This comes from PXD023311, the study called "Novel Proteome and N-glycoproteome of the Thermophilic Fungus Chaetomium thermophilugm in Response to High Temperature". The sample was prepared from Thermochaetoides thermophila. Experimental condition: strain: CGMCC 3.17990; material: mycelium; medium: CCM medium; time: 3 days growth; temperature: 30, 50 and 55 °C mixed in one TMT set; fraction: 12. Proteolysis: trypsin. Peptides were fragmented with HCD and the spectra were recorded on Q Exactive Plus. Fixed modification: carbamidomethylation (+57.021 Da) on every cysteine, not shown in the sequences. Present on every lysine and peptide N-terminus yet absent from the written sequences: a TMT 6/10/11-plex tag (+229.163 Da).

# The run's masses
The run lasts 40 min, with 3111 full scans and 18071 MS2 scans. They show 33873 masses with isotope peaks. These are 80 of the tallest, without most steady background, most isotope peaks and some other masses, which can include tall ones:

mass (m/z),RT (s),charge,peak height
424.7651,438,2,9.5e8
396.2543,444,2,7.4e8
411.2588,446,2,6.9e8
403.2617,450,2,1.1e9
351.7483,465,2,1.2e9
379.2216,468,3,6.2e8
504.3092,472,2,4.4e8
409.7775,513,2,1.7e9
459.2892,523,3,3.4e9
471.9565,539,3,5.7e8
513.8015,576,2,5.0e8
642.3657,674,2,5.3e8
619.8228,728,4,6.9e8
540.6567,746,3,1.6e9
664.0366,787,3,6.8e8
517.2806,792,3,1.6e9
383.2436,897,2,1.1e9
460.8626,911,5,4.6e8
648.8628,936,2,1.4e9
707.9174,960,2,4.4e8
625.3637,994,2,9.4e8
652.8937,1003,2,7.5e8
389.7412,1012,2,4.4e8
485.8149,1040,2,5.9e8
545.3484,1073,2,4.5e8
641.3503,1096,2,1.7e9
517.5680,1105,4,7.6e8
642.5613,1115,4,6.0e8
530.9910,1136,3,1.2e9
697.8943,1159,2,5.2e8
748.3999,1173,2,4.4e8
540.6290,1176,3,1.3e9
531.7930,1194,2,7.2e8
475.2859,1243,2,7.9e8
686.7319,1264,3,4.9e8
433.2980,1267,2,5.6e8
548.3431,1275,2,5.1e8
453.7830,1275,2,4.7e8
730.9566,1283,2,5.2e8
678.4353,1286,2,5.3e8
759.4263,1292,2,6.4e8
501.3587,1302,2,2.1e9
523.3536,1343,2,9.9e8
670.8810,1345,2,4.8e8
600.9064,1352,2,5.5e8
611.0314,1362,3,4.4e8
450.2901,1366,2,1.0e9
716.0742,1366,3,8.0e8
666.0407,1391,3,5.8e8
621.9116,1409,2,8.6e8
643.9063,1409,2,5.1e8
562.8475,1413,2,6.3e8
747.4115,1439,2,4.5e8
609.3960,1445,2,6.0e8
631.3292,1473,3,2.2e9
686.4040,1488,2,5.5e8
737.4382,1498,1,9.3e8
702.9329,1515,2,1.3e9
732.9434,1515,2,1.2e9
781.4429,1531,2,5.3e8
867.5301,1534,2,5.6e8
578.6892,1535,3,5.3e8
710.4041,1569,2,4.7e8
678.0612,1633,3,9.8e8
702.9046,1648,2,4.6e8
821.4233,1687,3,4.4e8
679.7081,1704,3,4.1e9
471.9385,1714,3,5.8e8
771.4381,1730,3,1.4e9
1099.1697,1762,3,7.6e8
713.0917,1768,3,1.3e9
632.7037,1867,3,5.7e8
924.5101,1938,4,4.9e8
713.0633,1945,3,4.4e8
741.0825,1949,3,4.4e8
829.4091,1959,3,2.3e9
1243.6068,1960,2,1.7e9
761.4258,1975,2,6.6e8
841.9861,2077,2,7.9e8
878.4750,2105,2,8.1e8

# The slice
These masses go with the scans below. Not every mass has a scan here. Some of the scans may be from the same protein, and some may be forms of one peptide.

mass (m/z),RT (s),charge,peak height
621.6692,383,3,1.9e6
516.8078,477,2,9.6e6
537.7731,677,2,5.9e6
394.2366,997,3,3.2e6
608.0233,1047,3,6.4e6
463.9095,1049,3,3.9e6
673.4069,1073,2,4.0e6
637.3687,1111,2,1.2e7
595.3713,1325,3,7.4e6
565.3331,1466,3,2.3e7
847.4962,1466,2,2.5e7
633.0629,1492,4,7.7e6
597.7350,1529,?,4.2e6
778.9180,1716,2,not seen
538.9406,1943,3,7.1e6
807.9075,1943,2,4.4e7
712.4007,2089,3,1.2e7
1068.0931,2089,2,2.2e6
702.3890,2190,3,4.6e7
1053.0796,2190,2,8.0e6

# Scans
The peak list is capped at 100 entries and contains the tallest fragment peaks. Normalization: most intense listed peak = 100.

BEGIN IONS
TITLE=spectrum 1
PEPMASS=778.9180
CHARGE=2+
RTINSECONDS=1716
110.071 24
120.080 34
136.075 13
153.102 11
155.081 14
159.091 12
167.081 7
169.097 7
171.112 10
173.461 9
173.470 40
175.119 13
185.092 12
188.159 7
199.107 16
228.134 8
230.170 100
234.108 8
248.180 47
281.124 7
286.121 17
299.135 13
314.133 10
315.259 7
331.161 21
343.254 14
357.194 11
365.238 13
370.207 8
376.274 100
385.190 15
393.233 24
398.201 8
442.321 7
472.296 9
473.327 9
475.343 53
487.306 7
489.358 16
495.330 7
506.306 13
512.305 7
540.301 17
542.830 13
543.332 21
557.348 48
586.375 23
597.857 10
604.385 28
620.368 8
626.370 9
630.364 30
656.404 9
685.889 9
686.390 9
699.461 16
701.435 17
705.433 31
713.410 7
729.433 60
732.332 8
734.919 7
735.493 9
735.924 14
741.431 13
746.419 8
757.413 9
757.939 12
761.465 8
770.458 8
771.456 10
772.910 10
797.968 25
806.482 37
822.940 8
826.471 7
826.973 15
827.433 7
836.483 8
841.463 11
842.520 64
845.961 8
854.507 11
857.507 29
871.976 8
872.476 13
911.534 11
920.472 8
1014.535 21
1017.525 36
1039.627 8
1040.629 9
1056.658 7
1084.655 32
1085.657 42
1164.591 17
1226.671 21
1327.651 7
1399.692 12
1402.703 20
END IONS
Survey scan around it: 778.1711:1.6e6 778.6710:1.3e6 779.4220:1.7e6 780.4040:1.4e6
Peak annotations:
376.274,y1
626.370,y3
757.413,y4
920.472,y5
1017.525,y6
1164.591,y7
393.233,b1
540.301,b2
370.207,y4-H2O++
365.238,a1
512.305,a2
120.080,F immonium
136.075,Y immonium
230.170,whole tag
Best hit: YFPYMSYK 80%
Protein: chitin synthase (CTHT_0030060, G0S3N8, Chaetomium thermophilum), if the peptide is right

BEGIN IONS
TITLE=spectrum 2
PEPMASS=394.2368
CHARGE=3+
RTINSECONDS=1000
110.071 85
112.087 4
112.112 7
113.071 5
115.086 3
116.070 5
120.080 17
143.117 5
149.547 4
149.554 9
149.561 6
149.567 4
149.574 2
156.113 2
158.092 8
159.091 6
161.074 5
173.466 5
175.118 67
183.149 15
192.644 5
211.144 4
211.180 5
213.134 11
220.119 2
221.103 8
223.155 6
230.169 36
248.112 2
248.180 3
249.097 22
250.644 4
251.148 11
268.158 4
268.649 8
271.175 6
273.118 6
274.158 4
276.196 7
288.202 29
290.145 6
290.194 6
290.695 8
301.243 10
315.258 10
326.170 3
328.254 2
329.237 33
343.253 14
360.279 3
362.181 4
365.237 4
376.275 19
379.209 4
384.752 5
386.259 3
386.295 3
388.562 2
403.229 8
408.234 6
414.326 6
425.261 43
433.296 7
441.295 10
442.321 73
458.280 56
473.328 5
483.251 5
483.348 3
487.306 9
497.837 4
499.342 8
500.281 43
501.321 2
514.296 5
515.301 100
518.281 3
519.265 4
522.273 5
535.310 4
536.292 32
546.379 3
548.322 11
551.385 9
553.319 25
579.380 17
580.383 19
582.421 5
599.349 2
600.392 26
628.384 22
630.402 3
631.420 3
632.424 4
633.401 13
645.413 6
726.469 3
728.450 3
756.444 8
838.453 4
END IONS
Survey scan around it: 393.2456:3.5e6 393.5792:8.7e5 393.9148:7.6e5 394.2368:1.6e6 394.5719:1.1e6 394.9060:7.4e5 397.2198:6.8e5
Peak annotations:
175.118,y1
288.202,y2
425.261,y3
213.134,y3++
553.319,y4
838.453,y7
343.253,b1
458.280,b2
515.301,b3
628.384,b4
756.444,b5
158.092,y1-NH3
271.175,y2-NH3
408.234,y3-NH3
535.310,y4-H2O
536.292,y4-NH3
268.649,y4-NH3++
315.258,a1
487.306,a3
600.392,a4
728.450,a5
388.562,prec-NH3+++
223.155,int HL-CO
251.148,int HL
379.209,int LQH
110.071,H immonium
112.087,R-NH3 immonium
230.169,whole tag
Best hit: IDGLQHLR 99%
Protein: Trafficking protein particle complex II-specific subunit 65 IgD3 domain-containing protein (CTHT_0059970, G0SEW8, Chaetomium thermophilum)
Further peaks fit a co-eluting peptide: VLHVPIDR, charge 3, m/z 393.25; its peaks: y2 290.145, y3 403.229, b2 442.321, y4 500.281, b3 579.380, y5 599.349

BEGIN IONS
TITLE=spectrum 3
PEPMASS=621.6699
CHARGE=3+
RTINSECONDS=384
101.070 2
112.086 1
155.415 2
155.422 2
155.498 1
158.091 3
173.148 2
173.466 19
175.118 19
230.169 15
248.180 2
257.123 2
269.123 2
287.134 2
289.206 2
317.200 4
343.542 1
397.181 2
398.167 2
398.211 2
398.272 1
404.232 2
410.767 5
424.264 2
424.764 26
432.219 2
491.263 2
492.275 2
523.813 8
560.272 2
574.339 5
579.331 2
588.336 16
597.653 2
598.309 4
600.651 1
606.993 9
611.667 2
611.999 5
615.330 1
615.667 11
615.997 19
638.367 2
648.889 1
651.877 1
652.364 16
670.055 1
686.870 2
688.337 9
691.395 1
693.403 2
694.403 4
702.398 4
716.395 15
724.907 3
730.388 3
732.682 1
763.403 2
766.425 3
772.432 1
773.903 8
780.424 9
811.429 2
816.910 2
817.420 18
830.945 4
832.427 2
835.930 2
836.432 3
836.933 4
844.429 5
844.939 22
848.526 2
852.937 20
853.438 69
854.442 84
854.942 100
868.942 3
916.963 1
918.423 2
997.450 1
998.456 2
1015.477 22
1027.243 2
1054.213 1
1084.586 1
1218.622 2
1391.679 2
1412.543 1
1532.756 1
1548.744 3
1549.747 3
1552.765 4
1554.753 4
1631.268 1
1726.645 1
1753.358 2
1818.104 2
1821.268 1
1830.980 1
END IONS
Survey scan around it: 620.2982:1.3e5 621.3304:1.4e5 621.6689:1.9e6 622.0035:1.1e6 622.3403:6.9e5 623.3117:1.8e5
Peak annotations:
175.118,y1
432.219,y3
560.272,y4
688.337,y5
918.423,y7
1015.477,y8
686.870,y9++
730.388,y10++
773.903,y11++
317.200,b1
404.232,b2
491.263,b3
848.526,b4
424.764,b4++
523.813,b6++
588.336,b7++
652.364,b8++
716.395,b9++
780.424,b10++
844.939,b11++
158.091,y1-NH3
287.134,y2-NH3
998.456,y8-NH3
579.331,b7-H2O++
835.930,b11-H2O++
836.432,b11-NH3++
289.206,a1
615.667,prec-H2O+++
615.997,prec-NH3+++
101.070,Q immonium
112.086,R-NH3 immonium
230.169,whole tag
836.933,b11-NH3++ M+1
Best hit: SSSKPTEQQQER 99%
Protein: Trafficking protein particle complex II-specific subunit 65 IgD3 domain-containing protein (CTHT_0059970, G0SEW8, Chaetomium thermophilum)

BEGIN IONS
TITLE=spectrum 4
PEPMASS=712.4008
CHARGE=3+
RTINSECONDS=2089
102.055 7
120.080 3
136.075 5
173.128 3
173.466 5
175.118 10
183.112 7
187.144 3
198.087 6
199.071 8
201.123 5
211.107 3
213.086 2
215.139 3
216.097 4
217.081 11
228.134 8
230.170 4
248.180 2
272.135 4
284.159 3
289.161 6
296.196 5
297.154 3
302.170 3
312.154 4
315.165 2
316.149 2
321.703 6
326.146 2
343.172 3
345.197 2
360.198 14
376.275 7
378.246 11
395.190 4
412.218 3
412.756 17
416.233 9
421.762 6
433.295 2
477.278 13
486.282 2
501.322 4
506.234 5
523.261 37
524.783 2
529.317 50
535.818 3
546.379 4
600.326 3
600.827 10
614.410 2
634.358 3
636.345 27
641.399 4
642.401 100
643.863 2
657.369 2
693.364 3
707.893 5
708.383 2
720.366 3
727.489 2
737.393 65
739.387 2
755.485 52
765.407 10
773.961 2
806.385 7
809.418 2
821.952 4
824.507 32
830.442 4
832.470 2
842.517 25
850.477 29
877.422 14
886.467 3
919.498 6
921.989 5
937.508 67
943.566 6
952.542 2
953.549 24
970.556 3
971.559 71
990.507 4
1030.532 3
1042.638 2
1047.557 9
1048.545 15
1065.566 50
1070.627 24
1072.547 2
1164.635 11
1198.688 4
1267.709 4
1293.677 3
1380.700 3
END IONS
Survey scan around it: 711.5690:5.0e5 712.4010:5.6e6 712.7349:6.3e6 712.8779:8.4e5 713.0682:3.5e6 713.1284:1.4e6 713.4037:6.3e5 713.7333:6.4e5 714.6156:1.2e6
Peak annotations:
175.118,y1
289.161,y2
360.198,y3
523.261,y4
636.345,y5
737.393,y6
850.477,y7
937.508,y8
1065.566,y9
1164.635,y10
1293.677,y11
1380.700,y12
345.197,b1
416.233,b2
529.317,b3
642.401,b4
755.485,b5
842.517,b6
971.559,b7
1070.627,b8
1198.688,b9
272.135,y2-NH3
343.172,y3-NH3
506.234,y4-NH3
720.366,y6-NH3
832.470,y7-H2O
919.498,y8-H2O
1047.557,y9-H2O
1048.545,y9-NH3
824.507,b6-H2O
953.549,b7-H2O
1267.709,b10-H2O
501.322,a3
614.410,a4
727.489,a5
943.566,a7
1042.638,a8
173.128,int LS-CO
183.112,int LS-H2O
187.144,int LT-CO
198.087,int QS-H2O
199.071,int SE-H2O
201.123,int LS
215.139,int LT
216.097,int QS
217.081,int SE
228.134,int VQ
284.159,int SLT-H2O
297.154,int VQS-H2O
302.170,int SLT
315.165,int VQS
316.149,int SEV
102.055,E immonium
136.075,Y immonium
230.170,whole tag
Best hit: DAILLSEVQSLTLYANR 99%
Protein: Store-operated calcium entry-associated regulatory factor (CTHT_0025700, G0S618, Chaetomium thermophilum)

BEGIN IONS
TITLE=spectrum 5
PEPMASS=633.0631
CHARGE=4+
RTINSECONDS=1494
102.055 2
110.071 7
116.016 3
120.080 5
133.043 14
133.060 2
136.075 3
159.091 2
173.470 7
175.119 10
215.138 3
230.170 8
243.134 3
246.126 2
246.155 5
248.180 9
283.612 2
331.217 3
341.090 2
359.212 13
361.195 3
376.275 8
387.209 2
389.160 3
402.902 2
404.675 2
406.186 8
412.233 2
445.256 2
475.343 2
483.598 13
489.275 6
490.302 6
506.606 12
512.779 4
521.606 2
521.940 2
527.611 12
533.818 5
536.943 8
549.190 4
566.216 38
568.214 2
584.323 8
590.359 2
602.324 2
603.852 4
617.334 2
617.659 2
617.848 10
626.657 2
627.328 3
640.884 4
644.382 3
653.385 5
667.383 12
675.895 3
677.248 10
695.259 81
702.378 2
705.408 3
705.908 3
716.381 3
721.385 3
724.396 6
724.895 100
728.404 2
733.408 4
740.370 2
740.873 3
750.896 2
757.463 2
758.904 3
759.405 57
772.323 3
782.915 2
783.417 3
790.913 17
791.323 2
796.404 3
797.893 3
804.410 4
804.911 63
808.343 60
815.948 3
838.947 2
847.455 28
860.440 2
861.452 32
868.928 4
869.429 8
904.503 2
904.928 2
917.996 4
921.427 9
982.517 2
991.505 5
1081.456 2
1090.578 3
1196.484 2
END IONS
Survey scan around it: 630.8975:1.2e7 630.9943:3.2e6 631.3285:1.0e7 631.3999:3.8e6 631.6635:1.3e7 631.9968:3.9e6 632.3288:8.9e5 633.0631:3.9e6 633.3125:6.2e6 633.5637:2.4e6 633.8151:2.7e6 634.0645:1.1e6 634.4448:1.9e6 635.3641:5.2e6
Peak annotations:
175.119,y1
246.155,y2
406.186,y3
566.216,y4
283.612,y4++
695.259,y5
808.343,y6
404.675,y6++
921.427,y7
1081.456,y8
1196.484,y9
904.928,y14++
359.212,b1
584.323,b3
721.385,b4
361.195,b4++
512.779,b6++
617.848,b8++
412.233,b8+++
667.383,b9++
445.256,b9+++
724.895,b10++
483.598,b10+++
804.911,b11++
536.943,b11+++
861.452,b12++
917.996,b13++
982.517,b14++
389.160,y3-NH3
549.190,y4-NH3
677.248,y5-H2O
791.323,y6-NH3
716.381,b10-NH3++
796.404,b11-NH3++
331.217,a1
215.138,int LE-CO
243.134,int LE
387.209,int CLL
102.055,E immonium
110.071,H immonium
120.080,F immonium
133.043,C(cam) immonium
230.170,whole tag
Best hit: EPQHFRPLVDCLLECCAR 99%
Protein: Putative mRNA transport regulator (Mtr10) protein (CTHT_0038270, G0S8J1, Chaetomium thermophilum)

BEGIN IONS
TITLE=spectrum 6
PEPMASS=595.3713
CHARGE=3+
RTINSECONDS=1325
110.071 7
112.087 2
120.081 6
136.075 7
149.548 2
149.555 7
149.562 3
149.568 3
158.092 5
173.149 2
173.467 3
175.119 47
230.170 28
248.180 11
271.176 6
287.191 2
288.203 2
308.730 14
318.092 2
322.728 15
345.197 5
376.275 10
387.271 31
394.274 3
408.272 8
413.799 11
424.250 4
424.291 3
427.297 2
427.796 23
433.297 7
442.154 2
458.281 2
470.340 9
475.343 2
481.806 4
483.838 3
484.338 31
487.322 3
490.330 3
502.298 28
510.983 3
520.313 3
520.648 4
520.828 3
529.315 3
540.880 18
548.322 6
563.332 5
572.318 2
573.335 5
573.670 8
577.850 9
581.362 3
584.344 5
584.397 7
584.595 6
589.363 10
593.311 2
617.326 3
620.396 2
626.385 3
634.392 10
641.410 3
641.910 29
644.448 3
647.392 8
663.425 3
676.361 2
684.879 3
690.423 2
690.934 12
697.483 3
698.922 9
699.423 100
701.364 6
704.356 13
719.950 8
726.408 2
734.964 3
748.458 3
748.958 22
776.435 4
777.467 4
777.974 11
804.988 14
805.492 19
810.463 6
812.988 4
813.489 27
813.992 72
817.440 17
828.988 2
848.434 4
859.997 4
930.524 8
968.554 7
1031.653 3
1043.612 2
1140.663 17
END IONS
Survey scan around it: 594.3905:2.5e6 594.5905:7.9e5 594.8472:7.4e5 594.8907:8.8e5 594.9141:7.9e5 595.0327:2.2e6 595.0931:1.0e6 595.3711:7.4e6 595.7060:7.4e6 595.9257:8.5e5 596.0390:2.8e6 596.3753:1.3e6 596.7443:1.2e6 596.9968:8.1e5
Peak annotations:
175.119,y1
288.203,y2
387.271,y3
502.298,y4
617.326,y5
704.356,y6
817.440,y7
930.524,y8
1043.612,y9
1140.663,y10
287.191,b1
644.448,b2
322.728,b2++
427.796,b4++
484.338,b5++
540.880,b6++
584.397,b7++
641.910,b8++
699.423,b9++
748.958,b10++
805.492,b11++
158.092,y1-NH3
271.176,y2-NH3
690.423,b9-H2O++
589.363,prec-H2O+++
318.092,int SDD
112.087,R-NH3 immonium
230.170,whole tag
Best hit: GKPLIISDDVIR 99%
Protein: chitin synthase (CTHT_0030060, G0S3N8, Chaetomium thermophilum)

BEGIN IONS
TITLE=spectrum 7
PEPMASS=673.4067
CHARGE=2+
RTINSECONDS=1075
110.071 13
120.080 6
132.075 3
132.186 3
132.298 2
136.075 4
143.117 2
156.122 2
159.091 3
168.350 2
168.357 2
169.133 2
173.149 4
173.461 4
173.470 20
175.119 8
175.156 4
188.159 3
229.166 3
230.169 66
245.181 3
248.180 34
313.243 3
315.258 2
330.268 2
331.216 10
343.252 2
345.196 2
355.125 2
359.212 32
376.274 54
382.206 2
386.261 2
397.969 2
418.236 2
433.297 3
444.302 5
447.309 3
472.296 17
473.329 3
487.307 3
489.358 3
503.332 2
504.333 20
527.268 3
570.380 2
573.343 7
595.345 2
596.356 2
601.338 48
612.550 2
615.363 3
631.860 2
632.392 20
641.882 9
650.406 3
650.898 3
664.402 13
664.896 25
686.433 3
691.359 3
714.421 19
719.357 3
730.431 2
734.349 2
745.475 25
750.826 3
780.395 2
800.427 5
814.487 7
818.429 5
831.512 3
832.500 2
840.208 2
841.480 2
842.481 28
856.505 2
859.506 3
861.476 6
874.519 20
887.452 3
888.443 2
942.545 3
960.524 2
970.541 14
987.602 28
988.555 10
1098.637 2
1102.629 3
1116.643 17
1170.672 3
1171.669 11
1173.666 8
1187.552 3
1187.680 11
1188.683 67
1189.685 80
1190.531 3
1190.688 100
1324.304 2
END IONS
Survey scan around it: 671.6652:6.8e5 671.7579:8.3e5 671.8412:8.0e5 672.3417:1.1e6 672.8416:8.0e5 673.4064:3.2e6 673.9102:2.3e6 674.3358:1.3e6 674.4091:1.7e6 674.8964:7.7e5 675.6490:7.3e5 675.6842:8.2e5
Peak annotations:
376.274,y1
504.333,y2
632.392,y3
745.475,y4
874.519,y5
987.602,y6
359.212,b1
472.296,b2
601.338,b3
714.421,b4
842.481,b5
970.541,b6
487.307,y2-NH3
615.363,y3-NH3
856.505,y5-H2O
331.216,a1
444.302,a2
573.343,a3
814.487,a5
942.545,a6
664.402,prec-H2O++
664.896,prec-NH3++
230.169,whole tag
Best hit: ELELQQK 99%
Protein: Non-specific serine/threonine protein kinase (CTHT_0029300, G0S842, Chaetomium thermophilum)

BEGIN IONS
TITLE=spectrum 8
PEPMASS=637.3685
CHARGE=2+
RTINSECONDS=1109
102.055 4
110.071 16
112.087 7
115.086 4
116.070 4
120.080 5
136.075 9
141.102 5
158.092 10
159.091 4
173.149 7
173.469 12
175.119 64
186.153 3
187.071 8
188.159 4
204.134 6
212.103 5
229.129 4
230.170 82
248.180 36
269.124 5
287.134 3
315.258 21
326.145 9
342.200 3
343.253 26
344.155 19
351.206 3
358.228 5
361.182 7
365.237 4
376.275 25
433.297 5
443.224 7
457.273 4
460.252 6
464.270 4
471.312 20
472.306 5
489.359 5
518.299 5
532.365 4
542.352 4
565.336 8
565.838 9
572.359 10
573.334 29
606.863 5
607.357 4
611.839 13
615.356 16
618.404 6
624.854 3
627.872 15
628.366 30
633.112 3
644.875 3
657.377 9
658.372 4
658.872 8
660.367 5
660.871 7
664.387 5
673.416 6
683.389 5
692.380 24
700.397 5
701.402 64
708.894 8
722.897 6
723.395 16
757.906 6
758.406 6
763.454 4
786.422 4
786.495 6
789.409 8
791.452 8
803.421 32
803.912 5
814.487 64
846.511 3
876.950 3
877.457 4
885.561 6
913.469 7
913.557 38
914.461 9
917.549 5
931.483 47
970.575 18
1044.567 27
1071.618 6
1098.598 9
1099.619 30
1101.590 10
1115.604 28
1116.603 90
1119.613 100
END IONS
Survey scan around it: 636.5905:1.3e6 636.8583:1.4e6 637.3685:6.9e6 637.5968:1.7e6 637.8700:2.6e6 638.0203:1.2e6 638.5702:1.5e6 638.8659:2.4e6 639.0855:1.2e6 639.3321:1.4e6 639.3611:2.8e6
Peak annotations:
175.119,y1
361.182,y3
460.252,y4
573.334,y5
803.421,y7
931.483,y8
343.253,b1
471.312,b2
572.359,b3
701.402,b4
814.487,b5
913.557,b6
970.575,b7
1099.619,b8
158.092,y1-NH3
287.134,y2-NH3
344.155,y3-NH3
443.224,y4-NH3
913.469,y8-H2O
914.461,y8-NH3
683.389,b4-H2O
315.258,a1
786.495,a5
885.561,a6
1071.618,a8
628.366,prec-H2O++
187.071,int GE
342.200,int ELV
102.055,E immonium
112.087,R-NH3 immonium
230.170,whole tag
Best hit: LQTELVGER 99%
Protein: chitin synthase (CTHT_0030060, G0S3N8, Chaetomium thermophilum)

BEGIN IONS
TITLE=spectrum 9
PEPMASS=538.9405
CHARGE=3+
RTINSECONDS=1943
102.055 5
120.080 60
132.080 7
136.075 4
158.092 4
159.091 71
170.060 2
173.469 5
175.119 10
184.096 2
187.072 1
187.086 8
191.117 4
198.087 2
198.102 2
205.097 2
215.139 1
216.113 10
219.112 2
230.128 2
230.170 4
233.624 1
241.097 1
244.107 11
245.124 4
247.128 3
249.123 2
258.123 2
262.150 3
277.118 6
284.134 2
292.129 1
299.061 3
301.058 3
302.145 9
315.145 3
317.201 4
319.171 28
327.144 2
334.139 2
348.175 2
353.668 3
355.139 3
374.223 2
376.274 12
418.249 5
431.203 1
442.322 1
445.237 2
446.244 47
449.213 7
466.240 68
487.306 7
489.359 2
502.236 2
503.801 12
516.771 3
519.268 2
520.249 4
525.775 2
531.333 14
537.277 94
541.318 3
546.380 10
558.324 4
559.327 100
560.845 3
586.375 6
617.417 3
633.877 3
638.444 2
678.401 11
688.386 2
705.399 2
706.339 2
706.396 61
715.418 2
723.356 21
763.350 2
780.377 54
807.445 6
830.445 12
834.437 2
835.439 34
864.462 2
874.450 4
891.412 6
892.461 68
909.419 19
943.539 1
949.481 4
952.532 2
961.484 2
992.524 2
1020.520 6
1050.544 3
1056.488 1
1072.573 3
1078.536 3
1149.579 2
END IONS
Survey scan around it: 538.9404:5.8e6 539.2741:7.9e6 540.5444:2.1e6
Peak annotations:
175.119,y1
262.150,y2
319.171,y3
466.240,y4
233.624,y4++
537.277,y5
723.356,y6
780.377,y7
909.419,y8
1056.488,y9
317.201,b1
446.244,b2
559.327,b3
706.396,b4
835.439,b5
892.461,b6
1078.536,b7
1149.579,b8
158.092,y1-NH3
245.124,y2-NH3
302.145,y3-NH3
449.213,y4-NH3
519.268,y5-H2O
520.249,y5-NH3
353.668,y6-NH3++
763.350,y7-NH3
891.412,y8-H2O
541.318,b3-H2O
688.386,b4-H2O
874.450,b6-H2O
418.249,a2
531.333,a3
678.401,a4
807.445,a5
864.462,a6
1050.544,a7
187.072,int EG
191.117,int AF-CO
205.097,int FG
216.113,int GW-CO
219.112,int AF
230.128,int WA-CO
244.107,int GW
249.123,int FE-CO
258.123,int WA
277.118,int FE
292.129,int FGS
315.145,int GWA
334.139,int FEG
102.055,E immonium
120.080,F immonium
159.091,W immonium
230.170,whole tag
Best hit: SELFEGWAFGSR 99%
Protein: Uncharacterized protein (CTHT_0070440, G0SHL3, Chaetomium thermophilum)

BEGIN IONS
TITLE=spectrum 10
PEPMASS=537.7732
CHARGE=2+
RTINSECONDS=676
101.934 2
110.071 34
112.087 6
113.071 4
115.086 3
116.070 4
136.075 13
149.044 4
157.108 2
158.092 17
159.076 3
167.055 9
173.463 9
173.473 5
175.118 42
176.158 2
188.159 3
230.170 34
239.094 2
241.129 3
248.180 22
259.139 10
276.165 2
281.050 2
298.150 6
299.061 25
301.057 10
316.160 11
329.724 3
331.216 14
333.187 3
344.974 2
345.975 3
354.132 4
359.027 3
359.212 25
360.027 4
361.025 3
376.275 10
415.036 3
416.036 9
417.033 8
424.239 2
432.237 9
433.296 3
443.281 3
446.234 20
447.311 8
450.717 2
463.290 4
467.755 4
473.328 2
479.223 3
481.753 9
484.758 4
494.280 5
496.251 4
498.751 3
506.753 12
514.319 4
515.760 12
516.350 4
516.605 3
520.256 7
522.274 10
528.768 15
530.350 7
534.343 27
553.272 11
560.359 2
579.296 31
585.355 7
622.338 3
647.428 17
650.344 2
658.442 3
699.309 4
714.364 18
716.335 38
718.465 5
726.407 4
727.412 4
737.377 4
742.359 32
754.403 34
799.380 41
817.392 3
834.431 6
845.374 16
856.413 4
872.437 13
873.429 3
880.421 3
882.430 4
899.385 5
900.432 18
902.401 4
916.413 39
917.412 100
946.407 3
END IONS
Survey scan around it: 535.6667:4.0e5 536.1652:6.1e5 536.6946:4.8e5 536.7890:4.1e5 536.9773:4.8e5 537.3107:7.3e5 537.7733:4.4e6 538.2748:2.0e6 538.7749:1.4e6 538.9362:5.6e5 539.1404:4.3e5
Peak annotations:
175.118,y1
276.165,y2
333.187,y3
496.251,y4
553.272,y5
716.335,y6
359.212,b1
522.274,b2
579.296,b3
742.359,b4
799.380,b5
900.432,b6
157.108,y1-H2O
158.092,y1-NH3
259.139,y2-NH3
316.160,y3-NH3
479.223,y4-NH3
699.309,y6-NH3
331.216,a1
494.280,a2
714.364,a4
872.437,a6
528.768,prec-H2O++
112.087,R-NH3 immonium
136.075,Y immonium
230.170,whole tag
Best hit: EYGYGTR 99%
Protein: Store-operated calcium entry-associated regulatory factor (CTHT_0025700, G0S618, Chaetomium thermophilum)

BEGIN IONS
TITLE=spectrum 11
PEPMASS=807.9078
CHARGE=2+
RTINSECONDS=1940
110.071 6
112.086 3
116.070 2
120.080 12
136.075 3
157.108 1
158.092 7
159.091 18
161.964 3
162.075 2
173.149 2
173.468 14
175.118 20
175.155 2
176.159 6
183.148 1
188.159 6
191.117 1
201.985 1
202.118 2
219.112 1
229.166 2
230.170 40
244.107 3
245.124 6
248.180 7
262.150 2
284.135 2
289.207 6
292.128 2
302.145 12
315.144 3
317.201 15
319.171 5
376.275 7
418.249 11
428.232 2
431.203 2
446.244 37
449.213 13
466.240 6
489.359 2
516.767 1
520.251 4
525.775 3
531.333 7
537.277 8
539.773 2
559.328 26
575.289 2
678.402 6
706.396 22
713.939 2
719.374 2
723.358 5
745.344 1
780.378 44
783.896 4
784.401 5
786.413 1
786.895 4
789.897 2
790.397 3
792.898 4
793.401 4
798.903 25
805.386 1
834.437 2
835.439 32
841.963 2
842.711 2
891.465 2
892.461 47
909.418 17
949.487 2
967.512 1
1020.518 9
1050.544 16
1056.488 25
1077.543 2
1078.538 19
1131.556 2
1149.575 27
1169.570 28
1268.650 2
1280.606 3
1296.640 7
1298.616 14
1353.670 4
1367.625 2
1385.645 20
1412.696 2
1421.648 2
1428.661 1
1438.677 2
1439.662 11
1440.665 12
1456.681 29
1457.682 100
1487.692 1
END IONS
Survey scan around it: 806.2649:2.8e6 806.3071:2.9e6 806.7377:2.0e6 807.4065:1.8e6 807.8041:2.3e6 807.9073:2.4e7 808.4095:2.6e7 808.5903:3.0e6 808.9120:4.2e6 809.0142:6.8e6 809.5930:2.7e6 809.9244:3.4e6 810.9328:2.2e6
The same neutral mass as scan 9, at another charge and at about the same time. The peaks in common include that scan's y2, y3, y4, y5, y6, y7, y8 and y9.
Peak annotations:
175.118,y1
262.150,y2
319.171,y3
466.240,y4
537.277,y5
723.358,y6
780.378,y7
909.418,y8
1056.488,y9
1169.570,y10
1298.616,y11
317.201,b1
446.244,b2
559.328,b3
706.396,b4
835.439,b5
892.461,b6
1078.538,b7
1149.575,b8
1296.640,b9
1353.670,b10
157.108,y1-H2O
158.092,y1-NH3
245.124,y2-NH3
302.145,y3-NH3
449.213,y4-NH3
520.251,y5-NH3
1280.606,y11-H2O
428.232,b2-H2O
1131.556,b8-H2O
289.207,a1
418.249,a2
531.333,a3
678.402,a4
1050.544,a7
1268.650,a9
798.903,prec-H2O++
191.117,int AF-CO
219.112,int AF
244.107,int GW
292.128,int FGS
315.144,int GWA
112.086,R-NH3 immonium
120.080,F immonium
159.091,W immonium
230.170,whole tag
Best hit: SELFEGWAFGSR 99%
Protein: Uncharacterized protein (CTHT_0070440, G0SHL3, Chaetomium thermophilum)

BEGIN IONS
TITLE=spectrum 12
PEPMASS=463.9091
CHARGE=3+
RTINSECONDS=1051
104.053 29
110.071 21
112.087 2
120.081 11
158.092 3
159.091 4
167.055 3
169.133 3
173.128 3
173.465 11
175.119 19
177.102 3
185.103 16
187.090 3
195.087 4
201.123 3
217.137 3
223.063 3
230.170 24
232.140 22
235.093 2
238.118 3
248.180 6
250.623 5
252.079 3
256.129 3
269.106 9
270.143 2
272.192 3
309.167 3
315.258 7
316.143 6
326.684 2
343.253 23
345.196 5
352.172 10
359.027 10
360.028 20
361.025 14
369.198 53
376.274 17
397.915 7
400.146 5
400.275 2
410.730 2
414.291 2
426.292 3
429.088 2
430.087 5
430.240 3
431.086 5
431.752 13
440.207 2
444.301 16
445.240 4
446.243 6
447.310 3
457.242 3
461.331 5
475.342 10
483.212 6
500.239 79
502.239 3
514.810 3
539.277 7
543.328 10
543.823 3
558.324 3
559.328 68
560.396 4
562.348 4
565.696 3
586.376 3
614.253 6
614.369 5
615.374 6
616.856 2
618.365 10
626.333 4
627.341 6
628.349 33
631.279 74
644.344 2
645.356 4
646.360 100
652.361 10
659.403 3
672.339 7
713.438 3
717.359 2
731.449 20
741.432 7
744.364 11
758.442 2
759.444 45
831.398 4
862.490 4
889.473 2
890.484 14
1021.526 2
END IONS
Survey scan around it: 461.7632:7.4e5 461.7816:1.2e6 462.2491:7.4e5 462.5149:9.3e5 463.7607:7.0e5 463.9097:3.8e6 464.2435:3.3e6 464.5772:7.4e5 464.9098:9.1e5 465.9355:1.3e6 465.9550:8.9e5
Peak annotations:
175.119,y1
232.140,y2
369.198,y3
185.103,y3++
500.239,y4
250.623,y4++
631.279,y5
316.143,y5++
744.364,y6
831.398,y7
343.253,b1
444.301,b2
559.328,b3
646.360,b4
759.444,b5
890.484,b6
1021.526,b7
158.092,y1-NH3
352.172,y3-NH3
483.212,y4-NH3
614.253,y5-NH3
426.292,b2-H2O
628.349,b4-H2O
741.432,b5-H2O
315.258,a1
618.365,a4
731.449,a5
862.490,a6
173.128,int SL-CO
195.087,int HG
201.123,int SL
269.106,int MH
400.146,int MMH
104.053,M immonium
110.071,H immonium
112.087,R-NH3 immonium
230.170,whole tag
Best hit: LTN[+0.9840]SLMMHGR 99%
Protein: 40S ribosomal protein s5-like protein (CTHT_0015350, G0S1Z0, Chaetomium thermophilum)

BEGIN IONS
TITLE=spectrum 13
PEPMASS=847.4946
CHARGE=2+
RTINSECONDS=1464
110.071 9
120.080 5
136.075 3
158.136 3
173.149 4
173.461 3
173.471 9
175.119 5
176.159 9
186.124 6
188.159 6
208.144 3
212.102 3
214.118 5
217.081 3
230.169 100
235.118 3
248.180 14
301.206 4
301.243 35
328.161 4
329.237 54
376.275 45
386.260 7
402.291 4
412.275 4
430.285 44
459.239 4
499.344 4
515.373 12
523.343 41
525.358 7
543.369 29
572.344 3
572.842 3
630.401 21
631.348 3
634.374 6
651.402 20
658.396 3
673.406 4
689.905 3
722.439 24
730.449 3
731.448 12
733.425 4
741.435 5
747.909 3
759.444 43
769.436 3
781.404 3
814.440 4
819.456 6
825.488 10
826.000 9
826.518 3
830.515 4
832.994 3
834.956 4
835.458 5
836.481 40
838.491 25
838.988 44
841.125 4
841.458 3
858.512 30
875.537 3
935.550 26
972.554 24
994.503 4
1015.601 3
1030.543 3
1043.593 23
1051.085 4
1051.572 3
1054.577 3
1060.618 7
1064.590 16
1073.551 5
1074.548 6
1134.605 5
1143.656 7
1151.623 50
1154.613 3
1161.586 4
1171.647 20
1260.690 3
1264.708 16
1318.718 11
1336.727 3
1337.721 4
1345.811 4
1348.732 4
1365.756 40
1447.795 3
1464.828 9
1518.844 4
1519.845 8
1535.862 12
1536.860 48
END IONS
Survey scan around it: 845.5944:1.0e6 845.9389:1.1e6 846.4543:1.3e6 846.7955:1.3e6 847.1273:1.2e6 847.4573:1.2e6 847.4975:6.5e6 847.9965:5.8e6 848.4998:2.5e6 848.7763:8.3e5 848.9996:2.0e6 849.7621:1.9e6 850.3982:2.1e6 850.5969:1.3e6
Peak annotations:
376.275,y1
523.343,y2
651.402,y3
722.439,y4
836.481,y5
935.550,y6
1064.590,y7
1151.623,y8
1264.708,y9
1365.756,y10
329.237,b1
430.285,b2
543.369,b3
630.401,b4
759.444,b5
858.512,b6
972.554,b7
1043.593,b8
1171.647,b9
1318.718,b10
634.374,y3-NH3
819.456,y5-NH3
1134.605,y8-NH3
1348.732,y10-NH3
412.275,b2-H2O
525.358,b3-H2O
741.435,b5-H2O
1154.613,b9-NH3
301.243,a1
402.291,a2
515.373,a3
731.448,a5
830.515,a6
1015.601,a8
1143.656,a9
838.491,prec-H2O++
838.988,prec-NH3++
186.124,int VN-CO
214.118,int VN
217.081,int SE
120.080,F immonium
230.169,whole tag
Best hit: VTISEVNAQFK 99%
Protein: Arsenite translocating ATPase-like protein (CTHT_0061710, G0SFE0, Chaetomium thermophilum)

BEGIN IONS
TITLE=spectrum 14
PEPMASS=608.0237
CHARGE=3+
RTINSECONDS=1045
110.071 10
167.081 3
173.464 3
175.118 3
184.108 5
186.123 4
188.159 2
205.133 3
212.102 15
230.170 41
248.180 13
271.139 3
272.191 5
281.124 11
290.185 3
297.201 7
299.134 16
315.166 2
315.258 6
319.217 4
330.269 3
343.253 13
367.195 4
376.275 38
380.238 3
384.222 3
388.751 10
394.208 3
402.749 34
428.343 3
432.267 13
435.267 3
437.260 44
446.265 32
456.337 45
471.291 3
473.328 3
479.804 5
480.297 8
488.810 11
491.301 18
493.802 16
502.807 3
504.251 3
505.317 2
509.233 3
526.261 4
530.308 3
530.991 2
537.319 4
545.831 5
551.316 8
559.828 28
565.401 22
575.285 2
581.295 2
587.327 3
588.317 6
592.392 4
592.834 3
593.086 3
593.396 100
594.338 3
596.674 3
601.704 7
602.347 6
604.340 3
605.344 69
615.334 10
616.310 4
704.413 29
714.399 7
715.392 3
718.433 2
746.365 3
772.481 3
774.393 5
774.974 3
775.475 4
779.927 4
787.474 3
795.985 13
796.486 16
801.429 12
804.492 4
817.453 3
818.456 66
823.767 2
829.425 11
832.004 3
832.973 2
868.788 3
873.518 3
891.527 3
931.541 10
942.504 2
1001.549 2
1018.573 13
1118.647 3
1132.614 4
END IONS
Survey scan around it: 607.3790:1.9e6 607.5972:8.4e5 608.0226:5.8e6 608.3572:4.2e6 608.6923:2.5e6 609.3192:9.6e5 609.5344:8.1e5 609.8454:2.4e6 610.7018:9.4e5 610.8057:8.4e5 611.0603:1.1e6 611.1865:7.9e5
Peak annotations:
376.275,y1
491.301,y2
605.344,y3
704.413,y4
818.456,y5
931.541,y6
1018.573,y7
1132.614,y8
615.334,y9++
343.253,b1
456.337,b2
593.396,b3
297.201,b3++
804.492,b5
402.749,b5++
891.527,b6
446.265,b6++
502.807,b7++
1118.647,b8
559.828,b8++
588.317,y3-NH3
801.429,y5-NH3
1001.549,y7-NH3
873.518,b6-H2O
437.260,b6-H2O++
493.802,b7-H2O++
551.316,b8-NH3++
315.258,a1
428.343,a2
565.401,a3
602.347,prec-NH3+++
184.108,int PN-CO
212.102,int PN
281.124,int PNS-H2O
299.134,int PNS
315.166,int NSI
526.261,int PNSIN
110.071,H immonium
230.170,whole tag
Best hit: ILHPNSINVNDK 99%
Protein: Chorismate mutase (CTHT_0034520, G0S6D4, Chaetomium thermophilum)

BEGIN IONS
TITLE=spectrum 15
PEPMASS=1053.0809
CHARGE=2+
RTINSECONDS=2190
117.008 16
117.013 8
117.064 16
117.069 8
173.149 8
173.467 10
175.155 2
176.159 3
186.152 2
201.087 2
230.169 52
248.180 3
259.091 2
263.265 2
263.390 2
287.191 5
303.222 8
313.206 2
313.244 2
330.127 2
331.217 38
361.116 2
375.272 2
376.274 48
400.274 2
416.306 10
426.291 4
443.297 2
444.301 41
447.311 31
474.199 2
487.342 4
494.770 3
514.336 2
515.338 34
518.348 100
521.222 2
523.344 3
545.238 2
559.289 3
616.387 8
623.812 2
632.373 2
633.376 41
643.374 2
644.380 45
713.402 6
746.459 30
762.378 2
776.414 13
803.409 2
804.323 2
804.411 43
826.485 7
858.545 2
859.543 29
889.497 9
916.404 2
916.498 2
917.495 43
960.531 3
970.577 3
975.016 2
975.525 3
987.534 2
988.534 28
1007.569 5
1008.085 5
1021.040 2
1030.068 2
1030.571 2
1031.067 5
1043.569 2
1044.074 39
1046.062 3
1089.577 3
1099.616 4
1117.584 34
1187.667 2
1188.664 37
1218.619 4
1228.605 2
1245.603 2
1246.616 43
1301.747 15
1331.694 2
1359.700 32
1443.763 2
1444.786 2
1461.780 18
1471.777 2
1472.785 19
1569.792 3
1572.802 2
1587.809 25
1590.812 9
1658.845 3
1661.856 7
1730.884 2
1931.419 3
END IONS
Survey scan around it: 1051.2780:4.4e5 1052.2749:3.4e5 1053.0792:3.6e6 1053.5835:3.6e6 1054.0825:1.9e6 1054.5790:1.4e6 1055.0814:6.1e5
Peak annotations:
376.274,y1
447.311,y2
518.348,y3
633.376,y4
746.459,y5
859.543,y6
1188.664,y9
1301.747,y10
1461.780,y11
1590.812,y12
1661.856,y13
331.217,b1
444.301,b2
515.338,b3
644.380,b4
804.411,b5
917.495,b6
988.534,b7
1246.616,b9
1359.700,b10
1472.785,b11
1587.809,b12
1658.845,b13
970.577,y7-H2O
1099.616,y8-H2O
1443.763,y11-H2O
1572.802,y12-H2O
426.291,b2-H2O
1228.605,b9-H2O
1569.792,b12-H2O
303.222,a1
416.306,a2
487.342,a3
616.387,a4
776.414,a5
889.497,a6
960.531,a7
1218.619,a9
1444.786,a11
1044.074,prec-H2O++
201.087,int AE
259.091,int EE
330.127,int AEE
361.116,int AEC
474.199,int IAEC
230.169,whole tag
Best hit: TIAECLAEELIN[+0.9840]AAK 99%
Protein: 40S ribosomal protein s5-like protein (CTHT_0015350, G0S1Z0, Chaetomium thermophilum)

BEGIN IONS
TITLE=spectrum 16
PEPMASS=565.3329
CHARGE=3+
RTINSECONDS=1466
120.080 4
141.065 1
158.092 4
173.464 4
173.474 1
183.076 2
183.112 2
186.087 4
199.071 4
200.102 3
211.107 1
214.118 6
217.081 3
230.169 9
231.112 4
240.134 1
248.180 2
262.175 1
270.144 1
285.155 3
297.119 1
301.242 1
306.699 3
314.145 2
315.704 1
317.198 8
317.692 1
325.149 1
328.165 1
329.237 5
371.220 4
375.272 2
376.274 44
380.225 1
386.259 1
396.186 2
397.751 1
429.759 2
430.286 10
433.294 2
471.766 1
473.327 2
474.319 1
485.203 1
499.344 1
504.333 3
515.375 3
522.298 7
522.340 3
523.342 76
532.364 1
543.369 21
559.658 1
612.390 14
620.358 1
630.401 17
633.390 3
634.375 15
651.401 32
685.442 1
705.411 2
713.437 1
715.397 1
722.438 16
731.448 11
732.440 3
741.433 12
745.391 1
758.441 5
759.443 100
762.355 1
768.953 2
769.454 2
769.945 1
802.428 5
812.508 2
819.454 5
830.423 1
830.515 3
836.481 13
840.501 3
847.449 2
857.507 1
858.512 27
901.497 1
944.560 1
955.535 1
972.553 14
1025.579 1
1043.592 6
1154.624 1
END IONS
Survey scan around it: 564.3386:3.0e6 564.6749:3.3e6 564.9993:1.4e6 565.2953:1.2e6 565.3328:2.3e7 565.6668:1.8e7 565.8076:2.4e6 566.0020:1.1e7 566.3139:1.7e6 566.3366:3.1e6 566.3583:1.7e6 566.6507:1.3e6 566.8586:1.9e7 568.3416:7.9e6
Same neutral mass as scan 13, at another charge and at about the same time. The peaks in common include that scan's b6, b7, b8, y1, y2, y3, y4 and y5.
Peak annotations:
376.274,y1
523.342,y2
262.175,y2++
651.401,y3
722.438,y4
836.481,y5
329.237,b1
430.286,b2
543.369,b3
630.401,b4
759.443,b5
858.512,b6
972.553,b7
1043.592,b8
633.390,y3-H2O
634.375,y3-NH3
317.692,y3-NH3++
705.411,y4-NH3
819.454,y5-NH3
612.390,b4-H2O
741.433,b5-H2O
840.501,b6-H2O
955.535,b7-NH3
1025.579,b8-H2O
1154.624,b9-NH3
301.242,a1
515.375,a3
731.448,a5
830.515,a6
944.560,a7
559.658,prec-NH3+++
158.092,int NA-CO
186.087,int NA
199.071,int SE-H2O
200.102,int AQ
214.118,int VN
217.081,int SE
285.155,int VNA
314.145,int NAQ
120.080,F immonium
230.169,whole tag
Best hit: VTISEVNAQFK 99%
Protein: Arsenite translocating ATPase-like protein (CTHT_0061710, G0SFE0, Chaetomium thermophilum)

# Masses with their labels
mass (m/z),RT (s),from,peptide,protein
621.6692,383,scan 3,SSSKPTEQQQER,Trafficking protein particle complex II-specific subunit 65 IgD3 domain-containing protein (G0SEW8)
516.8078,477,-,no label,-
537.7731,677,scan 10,EYGYGTR,Store-operated calcium entry-associated regulatory factor (G0S618)
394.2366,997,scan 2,IDGLQHLR,Trafficking protein particle complex II-specific subunit 65 IgD3 domain-containing protein (G0SEW8)
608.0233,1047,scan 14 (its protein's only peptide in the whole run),ILHPNSINVNDK,Chorismate mutase (G0S6D4) (rests on one peptide)
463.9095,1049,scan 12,LTN[+0.9840]SLMMHGR,40S ribosomal protein s5-like protein (G0S1Z0)
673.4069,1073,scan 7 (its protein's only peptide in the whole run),ELELQQK,Non-specific serine/threonine protein kinase (G0S842) (rests on one peptide)
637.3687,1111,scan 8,LQTELVGER,chitin synthase (G0S3N8)
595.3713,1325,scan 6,GKPLIISDDVIR,chitin synthase (G0S3N8)
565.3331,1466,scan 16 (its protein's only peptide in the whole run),VTISEVNAQFK,Arsenite translocating ATPase-like protein (G0SFE0) (rests on one peptide)
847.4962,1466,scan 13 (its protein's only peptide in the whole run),VTISEVNAQFK,Arsenite translocating ATPase-like protein (G0SFE0) (rests on one peptide)
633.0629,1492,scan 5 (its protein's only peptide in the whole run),EPQHFRPLVDCLLECCAR,Putative mRNA transport regulator (Mtr10) protein (G0S8J1) (rests on one peptide)
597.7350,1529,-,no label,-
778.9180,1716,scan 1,YFPYMSYK (uncertain),"chitin synthase (G0S3N8), if the peptide is right"
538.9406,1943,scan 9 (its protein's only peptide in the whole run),SELFEGWAFGSR,Uncharacterized protein (G0SHL3) (rests on one peptide)
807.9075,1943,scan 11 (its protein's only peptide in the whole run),SELFEGWAFGSR,Uncharacterized protein (G0SHL3) (rests on one peptide)
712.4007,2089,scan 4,DAILLSEVQSLTLYANR,Store-operated calcium entry-associated regulatory factor (G0S618)
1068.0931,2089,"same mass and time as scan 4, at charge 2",DAILLSEVQSLTLYANR,Store-operated calcium entry-associated regulatory factor (G0S618)
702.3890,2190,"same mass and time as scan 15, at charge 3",TIAECLAEELIN[+0.9840]AAK,40S ribosomal protein s5-like protein (G0S1Z0)
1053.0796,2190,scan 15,TIAECLAEELIN[+0.9840]AAK,40S ribosomal protein s5-like protein (G0S1Z0)

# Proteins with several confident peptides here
- Scans 2 and 3: 2 peptides of Trafficking protein particle complex II-specific subunit 65 IgD3 domain-containing protein (CTHT_0059970, G0SEW8, Chaetomium thermophilum). These scans cover residues 175-186 and 239-246 of its 649 residues.
- Scans 4 and 10: 2 peptides of Store-operated calcium entry-associated regulatory factor (CTHT_0025700, G0S618, Chaetomium thermophilum). These scans cover residues 39-55 and 272-278 of its 319 residues.
- Scans 6 and 8: 2 peptides of chitin synthase (CTHT_0030060, G0S3N8, Chaetomium thermophilum). These scans cover residues 1325-1336 and 1766-1774 of its 1789 residues. Scan 1 may belong here too.
- Scans 12 and 15: 2 peptides of 40S ribosomal protein s5-like protein (CTHT_0015350, G0S1Z0, Chaetomium thermophilum). These scans cover residues 80-89 and 176-190 of its 212 residues.